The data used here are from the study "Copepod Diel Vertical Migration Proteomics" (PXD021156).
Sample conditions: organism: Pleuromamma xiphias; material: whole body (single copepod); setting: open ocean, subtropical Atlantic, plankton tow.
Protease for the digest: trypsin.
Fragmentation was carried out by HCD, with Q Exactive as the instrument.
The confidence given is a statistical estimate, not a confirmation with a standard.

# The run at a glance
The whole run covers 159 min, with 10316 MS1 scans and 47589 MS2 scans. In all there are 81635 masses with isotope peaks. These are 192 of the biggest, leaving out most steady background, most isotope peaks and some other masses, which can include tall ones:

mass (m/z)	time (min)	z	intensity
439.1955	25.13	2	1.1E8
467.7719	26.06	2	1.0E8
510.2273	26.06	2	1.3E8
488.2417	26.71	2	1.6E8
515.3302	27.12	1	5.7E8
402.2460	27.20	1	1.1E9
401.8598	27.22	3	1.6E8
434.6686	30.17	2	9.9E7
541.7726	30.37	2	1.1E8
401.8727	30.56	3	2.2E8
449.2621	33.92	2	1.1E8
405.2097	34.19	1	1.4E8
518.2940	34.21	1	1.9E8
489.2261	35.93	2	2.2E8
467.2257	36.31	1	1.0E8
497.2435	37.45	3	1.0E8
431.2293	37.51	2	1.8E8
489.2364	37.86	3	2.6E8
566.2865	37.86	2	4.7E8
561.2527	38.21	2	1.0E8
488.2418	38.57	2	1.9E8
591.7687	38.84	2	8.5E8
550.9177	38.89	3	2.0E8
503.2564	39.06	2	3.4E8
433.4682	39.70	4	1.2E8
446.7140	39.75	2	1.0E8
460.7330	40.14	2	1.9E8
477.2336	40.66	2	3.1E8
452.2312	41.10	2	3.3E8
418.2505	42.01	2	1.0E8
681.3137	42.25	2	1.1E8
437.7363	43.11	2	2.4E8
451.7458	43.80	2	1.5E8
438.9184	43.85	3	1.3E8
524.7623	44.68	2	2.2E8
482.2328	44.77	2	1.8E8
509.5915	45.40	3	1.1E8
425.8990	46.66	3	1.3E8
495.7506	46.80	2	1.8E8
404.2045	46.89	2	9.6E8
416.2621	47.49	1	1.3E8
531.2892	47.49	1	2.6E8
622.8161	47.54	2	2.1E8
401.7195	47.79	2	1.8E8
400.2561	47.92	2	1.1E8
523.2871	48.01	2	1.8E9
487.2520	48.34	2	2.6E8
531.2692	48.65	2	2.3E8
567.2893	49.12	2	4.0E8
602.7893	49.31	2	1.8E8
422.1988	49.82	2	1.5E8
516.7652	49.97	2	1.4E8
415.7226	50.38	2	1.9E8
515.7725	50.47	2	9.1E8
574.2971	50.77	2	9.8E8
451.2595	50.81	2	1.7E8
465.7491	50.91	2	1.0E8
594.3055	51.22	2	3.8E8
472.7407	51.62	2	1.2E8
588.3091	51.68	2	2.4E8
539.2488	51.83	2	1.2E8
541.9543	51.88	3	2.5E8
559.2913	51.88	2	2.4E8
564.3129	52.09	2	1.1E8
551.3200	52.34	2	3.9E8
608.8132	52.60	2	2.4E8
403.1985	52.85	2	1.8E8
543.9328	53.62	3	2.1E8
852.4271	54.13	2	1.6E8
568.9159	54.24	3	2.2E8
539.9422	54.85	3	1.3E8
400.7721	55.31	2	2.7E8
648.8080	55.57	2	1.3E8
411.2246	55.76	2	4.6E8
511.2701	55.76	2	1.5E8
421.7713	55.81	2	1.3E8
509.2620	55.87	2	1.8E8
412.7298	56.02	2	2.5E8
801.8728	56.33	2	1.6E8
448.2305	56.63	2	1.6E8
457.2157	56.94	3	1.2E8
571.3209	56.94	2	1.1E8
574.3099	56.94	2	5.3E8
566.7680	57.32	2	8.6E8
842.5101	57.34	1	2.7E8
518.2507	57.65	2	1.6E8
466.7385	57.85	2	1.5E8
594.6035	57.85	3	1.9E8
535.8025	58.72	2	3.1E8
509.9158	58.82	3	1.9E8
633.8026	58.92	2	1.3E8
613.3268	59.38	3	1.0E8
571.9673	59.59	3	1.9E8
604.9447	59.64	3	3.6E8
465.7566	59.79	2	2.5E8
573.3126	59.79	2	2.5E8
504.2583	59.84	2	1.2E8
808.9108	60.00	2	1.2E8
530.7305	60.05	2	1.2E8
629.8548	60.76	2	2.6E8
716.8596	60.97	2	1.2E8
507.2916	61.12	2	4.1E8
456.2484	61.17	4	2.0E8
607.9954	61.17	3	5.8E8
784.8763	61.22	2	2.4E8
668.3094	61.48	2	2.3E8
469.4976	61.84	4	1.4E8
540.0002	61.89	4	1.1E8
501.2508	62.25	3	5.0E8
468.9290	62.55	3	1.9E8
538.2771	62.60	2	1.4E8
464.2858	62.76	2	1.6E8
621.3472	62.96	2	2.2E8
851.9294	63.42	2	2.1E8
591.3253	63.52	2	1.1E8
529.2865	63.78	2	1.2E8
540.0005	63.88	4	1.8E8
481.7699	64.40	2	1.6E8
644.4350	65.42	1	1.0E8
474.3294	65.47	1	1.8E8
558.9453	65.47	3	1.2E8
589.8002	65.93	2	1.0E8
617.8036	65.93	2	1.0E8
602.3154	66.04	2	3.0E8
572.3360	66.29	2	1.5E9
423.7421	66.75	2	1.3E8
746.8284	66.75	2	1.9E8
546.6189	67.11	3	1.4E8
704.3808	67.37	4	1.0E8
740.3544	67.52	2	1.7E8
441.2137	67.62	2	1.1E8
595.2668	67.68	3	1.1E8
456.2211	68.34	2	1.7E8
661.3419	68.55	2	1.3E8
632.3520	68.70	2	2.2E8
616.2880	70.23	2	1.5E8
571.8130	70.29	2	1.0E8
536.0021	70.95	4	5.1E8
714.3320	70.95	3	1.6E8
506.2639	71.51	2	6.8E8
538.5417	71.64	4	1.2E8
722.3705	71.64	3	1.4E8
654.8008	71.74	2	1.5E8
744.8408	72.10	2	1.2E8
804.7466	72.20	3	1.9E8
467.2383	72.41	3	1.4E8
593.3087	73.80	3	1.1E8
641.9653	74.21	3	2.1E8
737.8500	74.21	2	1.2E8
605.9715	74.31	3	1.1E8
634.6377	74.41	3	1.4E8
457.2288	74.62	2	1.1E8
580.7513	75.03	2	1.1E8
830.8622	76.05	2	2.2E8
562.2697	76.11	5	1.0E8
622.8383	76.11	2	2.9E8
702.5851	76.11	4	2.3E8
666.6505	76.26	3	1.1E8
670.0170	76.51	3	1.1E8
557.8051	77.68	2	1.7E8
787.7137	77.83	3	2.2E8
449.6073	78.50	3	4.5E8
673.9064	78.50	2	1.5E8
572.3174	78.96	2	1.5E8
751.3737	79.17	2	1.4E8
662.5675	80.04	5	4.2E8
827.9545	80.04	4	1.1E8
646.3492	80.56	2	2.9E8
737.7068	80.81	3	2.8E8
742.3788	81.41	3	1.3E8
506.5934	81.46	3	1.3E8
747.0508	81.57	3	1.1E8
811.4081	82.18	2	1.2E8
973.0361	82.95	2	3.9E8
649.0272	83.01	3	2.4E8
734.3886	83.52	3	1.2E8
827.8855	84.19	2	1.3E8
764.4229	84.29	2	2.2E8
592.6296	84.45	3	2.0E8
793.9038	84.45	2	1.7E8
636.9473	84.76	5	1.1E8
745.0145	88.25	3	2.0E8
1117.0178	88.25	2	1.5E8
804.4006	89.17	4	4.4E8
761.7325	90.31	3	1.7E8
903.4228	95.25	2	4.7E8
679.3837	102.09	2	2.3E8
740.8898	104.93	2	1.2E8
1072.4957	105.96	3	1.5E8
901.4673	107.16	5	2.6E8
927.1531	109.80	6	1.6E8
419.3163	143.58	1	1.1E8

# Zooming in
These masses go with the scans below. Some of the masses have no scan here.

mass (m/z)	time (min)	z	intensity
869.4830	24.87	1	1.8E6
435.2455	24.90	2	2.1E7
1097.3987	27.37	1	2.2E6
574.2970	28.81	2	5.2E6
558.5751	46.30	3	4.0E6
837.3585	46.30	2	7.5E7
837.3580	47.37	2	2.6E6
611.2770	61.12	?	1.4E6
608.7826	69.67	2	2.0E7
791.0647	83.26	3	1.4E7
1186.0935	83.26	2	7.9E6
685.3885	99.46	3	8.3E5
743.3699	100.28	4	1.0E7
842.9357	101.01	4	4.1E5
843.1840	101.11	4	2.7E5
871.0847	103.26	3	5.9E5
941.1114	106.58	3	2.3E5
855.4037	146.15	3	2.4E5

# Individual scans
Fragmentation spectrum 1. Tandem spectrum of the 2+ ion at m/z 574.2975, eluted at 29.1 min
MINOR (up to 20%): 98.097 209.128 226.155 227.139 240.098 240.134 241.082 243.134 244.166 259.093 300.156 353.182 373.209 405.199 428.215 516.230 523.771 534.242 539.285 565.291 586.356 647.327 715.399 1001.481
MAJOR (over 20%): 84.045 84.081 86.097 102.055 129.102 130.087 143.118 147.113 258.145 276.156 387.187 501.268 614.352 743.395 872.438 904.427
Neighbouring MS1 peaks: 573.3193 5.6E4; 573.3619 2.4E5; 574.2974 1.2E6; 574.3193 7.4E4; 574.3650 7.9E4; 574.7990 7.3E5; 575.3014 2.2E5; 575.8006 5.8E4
Ion assignments:
147.11  y1
276.16  y2
405.20  y3
534.24  y4
647.33  y5
904.43  y7
523.77  y8 2+
244.17  b2
373.21  b3
501.27  b4
614.35  b5
743.40  b6
872.44  b7
1001.48  b8
129.10  y1-H2O
130.09  y1-NH3
258.15  y2-H2O
387.19  y3-H2O
516.23  y4-H2O
226.16  b2-H2O
227.14  b2-NH3
586.36  a5
715.40  a6
565.29  prec-H2O 2+
241.08  int. EE-H2O
243.13  int. LE
259.09  int. EE
84.05  imm(E-H2O)
84.08  imm(K-NH3)
86.10  imm(L/I)
102.06  imm(E)
Proposed peptide: TK[Methyl]EQLEEEK
How sure: probable, 90%

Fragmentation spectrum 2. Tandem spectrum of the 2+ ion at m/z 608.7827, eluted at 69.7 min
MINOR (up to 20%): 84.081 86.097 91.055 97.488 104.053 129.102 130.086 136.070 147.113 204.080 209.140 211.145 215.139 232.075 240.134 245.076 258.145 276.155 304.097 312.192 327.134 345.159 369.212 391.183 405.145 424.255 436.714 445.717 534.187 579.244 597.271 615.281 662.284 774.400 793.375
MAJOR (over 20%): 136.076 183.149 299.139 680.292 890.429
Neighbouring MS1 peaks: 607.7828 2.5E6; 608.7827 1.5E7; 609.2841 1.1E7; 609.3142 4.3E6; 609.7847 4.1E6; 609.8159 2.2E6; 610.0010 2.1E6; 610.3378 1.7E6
Ion assignments:
147.11  y1
276.16  y2
391.18  y3
579.24  y5
680.29  y6
793.38  y7
890.43  y8
445.72  y8 2+
327.13  b2
129.10  y1-H2O
130.09  y1-NH3
258.15  y2-H2O
662.28  y6-H2O
436.71  y8-H2O 2+
299.14  a2
183.15  int. PL-CO
211.15  int. PL
215.14  int. LT
245.08  int. DE
304.10  int. GMD
312.19  int. PLT
369.21  int. PLTG
405.15  int. TGMD
615.28  int. PLTGMD
84.08  imm(K-NH3)
86.10  imm(L/I)
104.05  imm(M)
136.08  imm(Y)
Proposed peptide: YYPLTGMDEK
How sure: confident, 99%

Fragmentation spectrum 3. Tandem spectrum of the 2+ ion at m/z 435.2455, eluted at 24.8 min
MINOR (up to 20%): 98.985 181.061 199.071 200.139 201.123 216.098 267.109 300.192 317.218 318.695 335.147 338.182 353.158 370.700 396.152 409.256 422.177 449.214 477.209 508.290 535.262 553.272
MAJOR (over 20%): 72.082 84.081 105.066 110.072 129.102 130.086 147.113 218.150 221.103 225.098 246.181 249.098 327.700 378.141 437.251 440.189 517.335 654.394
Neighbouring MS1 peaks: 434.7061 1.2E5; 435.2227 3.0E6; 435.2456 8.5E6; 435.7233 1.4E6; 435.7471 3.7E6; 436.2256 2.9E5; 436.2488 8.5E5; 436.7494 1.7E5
Ion assignments:
147.11  y1
218.15  y2
317.22  y3
517.34  y5
654.39  y6
327.70  y6 2+
216.10  b2
353.16  b3
440.19  b4
553.27  b5
129.10  y1-H2O
130.09  y1-NH3
200.14  y2-H2O
201.12  y2-NH3
300.19  y3-NH3
318.70  y6-H2O 2+
199.07  b2-NH3
335.15  b3-H2O
422.18  b4-H2O
535.26  b5-H2O
225.10  int. HS
338.18  int. HSL
437.25  int. HSLV
72.08  imm(V)
84.08  imm(K-NH3)
110.07  imm(H)
Proposed peptide: SQHSLVAK
How sure: confident, 99%

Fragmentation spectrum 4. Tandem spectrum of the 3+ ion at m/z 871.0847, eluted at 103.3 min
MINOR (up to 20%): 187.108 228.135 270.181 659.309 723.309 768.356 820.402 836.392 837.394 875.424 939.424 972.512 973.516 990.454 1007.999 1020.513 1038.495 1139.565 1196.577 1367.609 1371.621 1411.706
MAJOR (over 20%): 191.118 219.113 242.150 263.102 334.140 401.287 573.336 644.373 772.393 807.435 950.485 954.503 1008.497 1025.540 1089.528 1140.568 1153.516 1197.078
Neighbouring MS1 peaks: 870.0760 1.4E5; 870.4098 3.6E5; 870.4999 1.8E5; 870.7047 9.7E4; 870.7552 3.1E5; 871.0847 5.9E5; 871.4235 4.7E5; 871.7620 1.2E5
Ion assignments: none
Proposed peptide: none found

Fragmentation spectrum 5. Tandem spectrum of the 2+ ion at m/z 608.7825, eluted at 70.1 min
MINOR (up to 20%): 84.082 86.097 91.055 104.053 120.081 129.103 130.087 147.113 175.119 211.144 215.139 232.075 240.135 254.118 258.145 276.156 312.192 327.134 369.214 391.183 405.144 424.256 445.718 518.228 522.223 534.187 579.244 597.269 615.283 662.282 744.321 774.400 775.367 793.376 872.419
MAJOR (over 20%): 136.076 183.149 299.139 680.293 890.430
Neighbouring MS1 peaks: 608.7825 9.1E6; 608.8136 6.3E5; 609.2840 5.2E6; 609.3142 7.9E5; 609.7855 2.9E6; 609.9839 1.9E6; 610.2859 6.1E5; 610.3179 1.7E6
The same precursor as scan 2 and at about the same time. The peaks in common include scan 2's y1, y2, y3, y5, y6, y7, y8 and y8 2+.
Ion assignments:
147.11  y1
276.16  y2
391.18  y3
522.22  y4
579.24  y5
680.29  y6
793.38  y7
890.43  y8
445.72  y8 2+
327.13  b2
129.10  y1-H2O
130.09  y1-NH3
258.15  y2-H2O
662.28  y6-H2O
775.37  y7-H2O
872.42  y8-H2O
299.14  a2
183.15  int. PL-CO
211.14  int. PL
215.14  int. LT
312.19  int. PLT
369.21  int. PLTG
405.14  int. TGMD
615.28  int. PLTGMD
84.08  imm(K-NH3)
86.10  imm(L/I)
104.05  imm(M)
136.08  imm(Y)
Proposed peptide: YYPLTGMDEK
How sure: confident, 99%

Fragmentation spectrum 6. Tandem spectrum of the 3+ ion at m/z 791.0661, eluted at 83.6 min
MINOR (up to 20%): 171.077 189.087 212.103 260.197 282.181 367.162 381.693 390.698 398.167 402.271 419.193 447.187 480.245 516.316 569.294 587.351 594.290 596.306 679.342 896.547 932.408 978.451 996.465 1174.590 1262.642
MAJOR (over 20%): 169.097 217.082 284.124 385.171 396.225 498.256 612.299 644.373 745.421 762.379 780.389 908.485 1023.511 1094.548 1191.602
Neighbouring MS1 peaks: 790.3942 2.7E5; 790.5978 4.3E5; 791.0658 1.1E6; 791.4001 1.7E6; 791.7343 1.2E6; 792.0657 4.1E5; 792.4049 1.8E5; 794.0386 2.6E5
Ion assignments:
260.20  y2
402.27  y4
516.32  y5
587.35  y6
644.37  y7
745.42  y8
908.49  y9
1023.51  y10
1094.55  y11
1191.60  y12
596.31  y12 2+
1262.64  y13
217.08  b2
385.17  b4
498.26  b5
612.30  b6
780.39  b8
996.47  b10
367.16  b4-H2O
480.25  b5-H2O
594.29  b6-H2O
762.38  b8-H2O
978.45  b10-H2O
189.09  a2
169.10  int. PA
212.10  int. NP
282.18  int. PAL
284.12  int. DPA
396.23  int. PALN
398.17  int. NPAD
447.19  int. PADY
569.29  int. PADTLA
Proposed peptide: TDPALNPADTLAPADYTGANAALK
How sure: confident, 99%

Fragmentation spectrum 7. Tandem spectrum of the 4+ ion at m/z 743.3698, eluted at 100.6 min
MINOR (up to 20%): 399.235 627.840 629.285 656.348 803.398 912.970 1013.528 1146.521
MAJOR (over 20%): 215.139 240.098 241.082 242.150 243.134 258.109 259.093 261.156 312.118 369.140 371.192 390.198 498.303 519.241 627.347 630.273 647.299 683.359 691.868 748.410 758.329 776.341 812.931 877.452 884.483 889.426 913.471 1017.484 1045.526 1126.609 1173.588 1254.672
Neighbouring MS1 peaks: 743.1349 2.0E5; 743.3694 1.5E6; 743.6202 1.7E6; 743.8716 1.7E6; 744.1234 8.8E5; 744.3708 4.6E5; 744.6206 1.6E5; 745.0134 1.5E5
Ion assignments: none
Proposed peptide: unidentified

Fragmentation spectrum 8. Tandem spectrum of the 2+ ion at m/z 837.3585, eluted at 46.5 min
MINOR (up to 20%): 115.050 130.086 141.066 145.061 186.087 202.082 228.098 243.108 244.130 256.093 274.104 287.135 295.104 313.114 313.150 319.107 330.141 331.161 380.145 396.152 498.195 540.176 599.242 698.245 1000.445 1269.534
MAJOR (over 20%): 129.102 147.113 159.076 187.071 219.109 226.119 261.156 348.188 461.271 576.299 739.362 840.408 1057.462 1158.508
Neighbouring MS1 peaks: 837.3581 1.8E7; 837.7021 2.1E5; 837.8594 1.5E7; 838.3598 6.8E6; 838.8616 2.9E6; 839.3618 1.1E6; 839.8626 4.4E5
Ion assignments:
147.11  y1
261.16  y2
348.19  y3
461.27  y4
576.30  y5
739.36  y6
840.41  y7
1000.45  y8
1057.46  y9
1158.51  y10
187.07  b2
274.10  b3
129.10  y1-H2O
130.09  y1-NH3
244.13  y2-NH3
331.16  y3-NH3
1269.53  y11-NH3
256.09  b3-H2O
313.11  b4-H2O
498.20  b6-H2O
599.24  b7-H2O
159.08  a2
115.05  int. GG
145.06  int. SG
186.09  int. GQ
202.08  int. SN
243.11  int. GGQ
287.14  int. GQT
319.11  int. TGC[Carbamidomethyl]
330.14  int. SGGQ
380.15  int. TYD
540.18  int. C[Carbamidomethyl]TYD
Proposed peptide: GESGGQTGC[Carbamidomethyl]TYDISNK
How sure: confident, 99%

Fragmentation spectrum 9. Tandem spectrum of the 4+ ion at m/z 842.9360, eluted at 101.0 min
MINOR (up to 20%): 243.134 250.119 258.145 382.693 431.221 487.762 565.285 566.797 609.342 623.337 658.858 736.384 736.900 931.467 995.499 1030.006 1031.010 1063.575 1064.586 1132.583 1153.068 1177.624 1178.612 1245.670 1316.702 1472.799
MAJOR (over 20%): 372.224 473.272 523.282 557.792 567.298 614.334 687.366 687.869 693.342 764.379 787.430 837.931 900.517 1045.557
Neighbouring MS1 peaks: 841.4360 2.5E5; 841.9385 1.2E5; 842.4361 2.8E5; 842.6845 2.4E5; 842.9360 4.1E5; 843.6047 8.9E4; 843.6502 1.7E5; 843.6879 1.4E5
Ion assignments:
372.22  y3
473.27  y4
787.43  y7
900.52  y8
1063.58  y9
1177.62  y10
565.29  b5
693.34  b6
764.38  b7
382.69  b7 2+
431.22  b8 2+
487.76  b9 2+
1045.56  b10
523.28  b10 2+
1132.58  b11
566.80  b11 2+
1245.67  b12
623.34  b12 2+
1316.70  b13
658.86  b13 2+
687.37  b14 2+
1472.80  b15
736.90  b15 2+
837.93  b17 2+
995.50  b19 2+
258.15  y2-NH3
1153.07  y21-NH3 2+
557.79  b11-H2O 2+
614.33  b12-H2O 2+
1030.01  b20-H2O 2+
736.38  a7
567.30  b11 2+ 13C
687.87  b14 2+ 13C
1064.59  y9 13C
Proposed peptide: VDRGHQAPLASLAGVSDWESLNYLSNITPQK at M+2
How sure: confident, 98%

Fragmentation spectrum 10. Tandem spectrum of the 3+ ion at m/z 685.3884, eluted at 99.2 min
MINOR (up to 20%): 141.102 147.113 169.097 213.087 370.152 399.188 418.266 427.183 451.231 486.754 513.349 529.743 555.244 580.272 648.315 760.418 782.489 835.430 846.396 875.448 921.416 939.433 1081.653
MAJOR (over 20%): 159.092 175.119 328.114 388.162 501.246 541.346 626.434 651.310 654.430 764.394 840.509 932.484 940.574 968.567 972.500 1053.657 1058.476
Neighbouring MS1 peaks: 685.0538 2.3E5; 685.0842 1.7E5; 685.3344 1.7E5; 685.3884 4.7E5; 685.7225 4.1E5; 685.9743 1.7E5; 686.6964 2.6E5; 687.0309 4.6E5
Ion assignments:
147.11  y1
418.27  y4
760.42  y7
875.45  y8
972.50  y9
486.75  y9 2+
541.35  b5
654.43  b6
840.51  b7
968.57  b9
1081.65  b10
513.35  a5
626.43  a6
940.57  a9
1053.66  a10
213.09  int. PD
328.11  int. PDD
427.18  int. PDDV
555.24  int. PDDVQ
159.09  imm(W)
Proposed peptide: RTGLIIWAGLPDDVQASLK at M+1
How sure: confident, 99%

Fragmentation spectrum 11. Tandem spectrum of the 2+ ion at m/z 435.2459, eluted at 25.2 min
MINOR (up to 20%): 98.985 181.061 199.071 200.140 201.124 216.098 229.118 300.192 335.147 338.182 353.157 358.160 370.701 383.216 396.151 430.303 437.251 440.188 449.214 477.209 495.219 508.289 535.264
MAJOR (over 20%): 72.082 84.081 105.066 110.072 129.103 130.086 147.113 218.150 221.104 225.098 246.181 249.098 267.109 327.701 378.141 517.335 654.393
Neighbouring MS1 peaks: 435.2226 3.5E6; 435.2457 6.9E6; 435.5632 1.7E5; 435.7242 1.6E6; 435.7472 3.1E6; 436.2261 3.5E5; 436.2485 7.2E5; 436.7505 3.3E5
Same precursor as scan 3 and at about the same time. Recurring here: scan 3's b2, b3, b4, y1, y2, y5, y6 and y6 2+.
Ion assignments:
147.11  y1
218.15  y2
430.30  y4
517.34  y5
654.39  y6
327.70  y6 2+
216.10  b2
353.16  b3
440.19  b4
129.10  y1-H2O
130.09  y1-NH3
200.14  y2-H2O
201.12  y2-NH3
300.19  y3-NH3
383.22  y7-NH3 2+
199.07  b2-NH3
335.15  b3-H2O
535.26  b5-H2O
225.10  int. HS
338.18  int. HSL
437.25  int. HSLV
72.08  imm(V)
84.08  imm(K-NH3)
110.07  imm(H)
Proposed peptide: SQHSLVAK
How sure: confident, 99%

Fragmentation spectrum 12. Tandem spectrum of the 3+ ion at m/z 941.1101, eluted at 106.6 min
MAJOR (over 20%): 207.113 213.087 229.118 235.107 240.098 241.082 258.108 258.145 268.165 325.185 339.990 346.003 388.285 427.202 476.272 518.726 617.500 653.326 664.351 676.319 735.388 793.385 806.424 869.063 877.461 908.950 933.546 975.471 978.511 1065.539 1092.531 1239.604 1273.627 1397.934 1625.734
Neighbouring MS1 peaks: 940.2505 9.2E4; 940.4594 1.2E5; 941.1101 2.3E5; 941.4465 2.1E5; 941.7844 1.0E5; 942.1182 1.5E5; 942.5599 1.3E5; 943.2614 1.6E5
Ion assignments:
476.27  y4
664.35  y6
735.39  y7
806.42  y8
877.46  y9
978.51  y10
258.15  b2
793.39  b6
1092.53  b9
1239.60  b10
1625.73  b13
676.32  b5-H2O
229.12  int. LD
240.10  int. EQ-H2O
258.11  int. EQ
Proposed peptide: EKLC[Carbamidomethyl]YVALDFEQEM[Oxidation]ATAAASTSLEK
How sure: probable, 90%

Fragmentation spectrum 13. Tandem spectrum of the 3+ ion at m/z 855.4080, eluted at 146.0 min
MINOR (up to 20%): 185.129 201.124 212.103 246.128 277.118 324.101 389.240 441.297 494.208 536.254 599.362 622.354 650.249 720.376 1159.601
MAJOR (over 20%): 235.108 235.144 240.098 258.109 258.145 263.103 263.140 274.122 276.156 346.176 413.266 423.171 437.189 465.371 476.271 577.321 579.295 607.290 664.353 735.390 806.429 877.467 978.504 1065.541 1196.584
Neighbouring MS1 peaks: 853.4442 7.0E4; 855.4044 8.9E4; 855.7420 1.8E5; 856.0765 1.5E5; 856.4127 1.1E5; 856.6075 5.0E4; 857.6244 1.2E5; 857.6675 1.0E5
Against scan 12, the neutral mass is about 257.11 Da lighter. Recurring here: scan 12's y4, y6, y7, y8, y9 and y10.
Ion assignments:
276.16  y2
389.24  y3
476.27  y4
577.32  y5
664.35  y6
735.39  y7
806.43  y8
877.47  y9
978.50  y10
1196.58  y12
274.12  b2
437.19  b3
536.25  b4
607.29  b5
720.38  b6
258.15  y2-H2O
246.13  a2
579.30  a5
185.13  int. AL
201.12  int. SL
235.11  int. DF-CO
235.14  int. YV-CO
240.10  int. EQ-H2O
258.11  int. EQ
263.10  int. DF
263.14  int. YV
277.12  int. FE
324.10  int. C[Carbamidomethyl]Y
423.17  int. C[Carbamidomethyl]YV
494.21  int. C[Carbamidomethyl]YVA
Proposed peptide: LC[Carbamidomethyl]YVALDFEQEM[Oxidation]ATAAASTSLEK
How sure: probable, 90%

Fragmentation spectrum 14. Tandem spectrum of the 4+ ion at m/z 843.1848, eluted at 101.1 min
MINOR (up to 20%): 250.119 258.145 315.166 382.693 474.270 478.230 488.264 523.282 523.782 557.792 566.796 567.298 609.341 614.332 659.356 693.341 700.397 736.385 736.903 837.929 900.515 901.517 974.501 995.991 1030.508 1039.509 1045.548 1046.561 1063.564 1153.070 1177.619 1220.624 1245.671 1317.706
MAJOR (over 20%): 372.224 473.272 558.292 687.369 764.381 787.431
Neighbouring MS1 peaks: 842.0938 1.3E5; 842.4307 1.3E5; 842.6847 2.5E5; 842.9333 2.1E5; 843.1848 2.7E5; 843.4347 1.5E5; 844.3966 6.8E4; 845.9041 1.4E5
Ion assignments:
372.22  y3
473.27  y4
700.40  y6
787.43  y7
900.52  y8
1177.62  y10
693.34  b6
764.38  b7
382.69  b7 2+
1045.55  b10
523.28  b10 2+
566.80  b11 2+
1245.67  b12
687.37  b14 2+
736.90  b15 2+
837.93  b17 2+
258.15  y2-NH3
1046.56  y9-NH3
523.78  y9-NH3 2+
1153.07  y21-NH3 2+
557.79  b11-H2O 2+
614.33  b12-H2O 2+
736.39  a7
315.17  int. SLN
478.23  int. SLNY
558.29  b11-H2O 2+ 13C
567.30  b11 2+ 13C
901.52  y8 13C
Proposed peptide: VDRGHQAPLASLAGVSDWESLNYLSNITPQK at M+3
How sure: confident, 98%

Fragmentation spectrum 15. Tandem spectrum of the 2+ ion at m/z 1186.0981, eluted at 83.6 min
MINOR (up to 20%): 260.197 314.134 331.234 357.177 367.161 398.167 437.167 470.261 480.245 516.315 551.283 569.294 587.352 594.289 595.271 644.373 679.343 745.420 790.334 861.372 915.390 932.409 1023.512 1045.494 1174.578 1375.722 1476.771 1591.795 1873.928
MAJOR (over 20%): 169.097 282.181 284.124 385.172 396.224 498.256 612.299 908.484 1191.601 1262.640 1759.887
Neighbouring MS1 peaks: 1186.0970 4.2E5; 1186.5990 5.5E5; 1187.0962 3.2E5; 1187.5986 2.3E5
The same neutral mass as scan 6, in a different charge state and at about the same time. Recurring here: that scan's y5, y6, y7, y8, y9, y10, y12 and y13.
Ion assignments:
260.20  y2
331.23  y3
516.32  y5
587.35  y6
644.37  y7
745.42  y8
908.48  y9
1023.51  y10
1191.60  y12
1262.64  y13
1375.72  y14
1476.77  y15
1591.80  y16
1759.89  y18
1873.93  y19
314.13  b3
385.17  b4
498.26  b5
612.30  b6
1174.58  y12-NH3
367.16  b4-H2O
480.25  b5-H2O
594.29  b6-H2O
595.27  b6-NH3
357.18  a4
470.26  a5
169.10  int. PA
282.18  int. PAL
284.12  int. DPA
396.22  int. PALN
398.17  int. NPAD
437.17  int. DYTG
569.29  int. PADTLA
Proposed peptide: TDPALNPADTLAPADYTGANAALK
How sure: confident, 99%

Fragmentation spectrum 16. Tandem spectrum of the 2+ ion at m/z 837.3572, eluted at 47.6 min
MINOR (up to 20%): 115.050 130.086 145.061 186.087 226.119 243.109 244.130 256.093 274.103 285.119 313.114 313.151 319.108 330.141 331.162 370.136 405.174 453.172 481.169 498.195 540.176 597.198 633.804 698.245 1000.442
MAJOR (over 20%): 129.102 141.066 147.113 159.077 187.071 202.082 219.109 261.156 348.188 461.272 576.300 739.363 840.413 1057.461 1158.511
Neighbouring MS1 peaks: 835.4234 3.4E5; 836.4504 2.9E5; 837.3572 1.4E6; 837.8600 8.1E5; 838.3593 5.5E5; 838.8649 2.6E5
The same precursor as scan 8. Recurring here: that scan's y3, y4, y5, y6, y7, y8, y9 and y10.
Ion assignments:
147.11  y1
261.16  y2
348.19  y3
461.27  y4
576.30  y5
739.36  y6
840.41  y7
1000.44  y8
1057.46  y9
1158.51  y10
187.07  b2
274.10  b3
129.10  y1-H2O
130.09  y1-NH3
244.13  y2-NH3
331.16  y3-NH3
256.09  b3-H2O
313.11  b4-H2O
370.14  b5-H2O
498.20  b6-H2O
159.08  a2
115.05  int. GG
145.06  int. SG
186.09  int. GQ
202.08  int. SN
243.11  int. GGQ
319.11  int. TGC[Carbamidomethyl]
330.14  int. SGGQ
540.18  int. C[Carbamidomethyl]TYD
Proposed peptide: GESGGQTGC[Carbamidomethyl]TYDISNK
How sure: confident, 99%

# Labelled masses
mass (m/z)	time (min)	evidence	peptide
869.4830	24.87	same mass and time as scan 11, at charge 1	SQHSLVAK
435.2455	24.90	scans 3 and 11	SQHSLVAK
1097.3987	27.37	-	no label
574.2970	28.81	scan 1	TK[Methyl]EQLEEEK
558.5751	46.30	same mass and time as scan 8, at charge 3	GESGGQTGC[Carbamidomethyl]TYDISNK
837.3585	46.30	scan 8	GESGGQTGC[Carbamidomethyl]TYDISNK
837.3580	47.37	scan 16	GESGGQTGC[Carbamidomethyl]TYDISNK
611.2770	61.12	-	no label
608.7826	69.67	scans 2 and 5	YYPLTGMDEK
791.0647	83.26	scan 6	TDPALNPADTLAPADYTGANAALK
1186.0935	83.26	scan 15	TDPALNPADTLAPADYTGANAALK
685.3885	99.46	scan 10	RTGLIIWAGLPDDVQASLK at M+1
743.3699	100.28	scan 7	no label
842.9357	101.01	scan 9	VDRGHQAPLASLAGVSDWESLNYLSNITPQK at M+2
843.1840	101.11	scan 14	VDRGHQAPLASLAGVSDWESLNYLSNITPQK at M+3
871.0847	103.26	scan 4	no label
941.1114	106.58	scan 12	EKLC[Carbamidomethyl]YVALDFEQEM[Oxidation]ATAAASTSLEK
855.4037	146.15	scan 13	LC[Carbamidomethyl]YVALDFEQEM[Oxidation]ATAAASTSLEK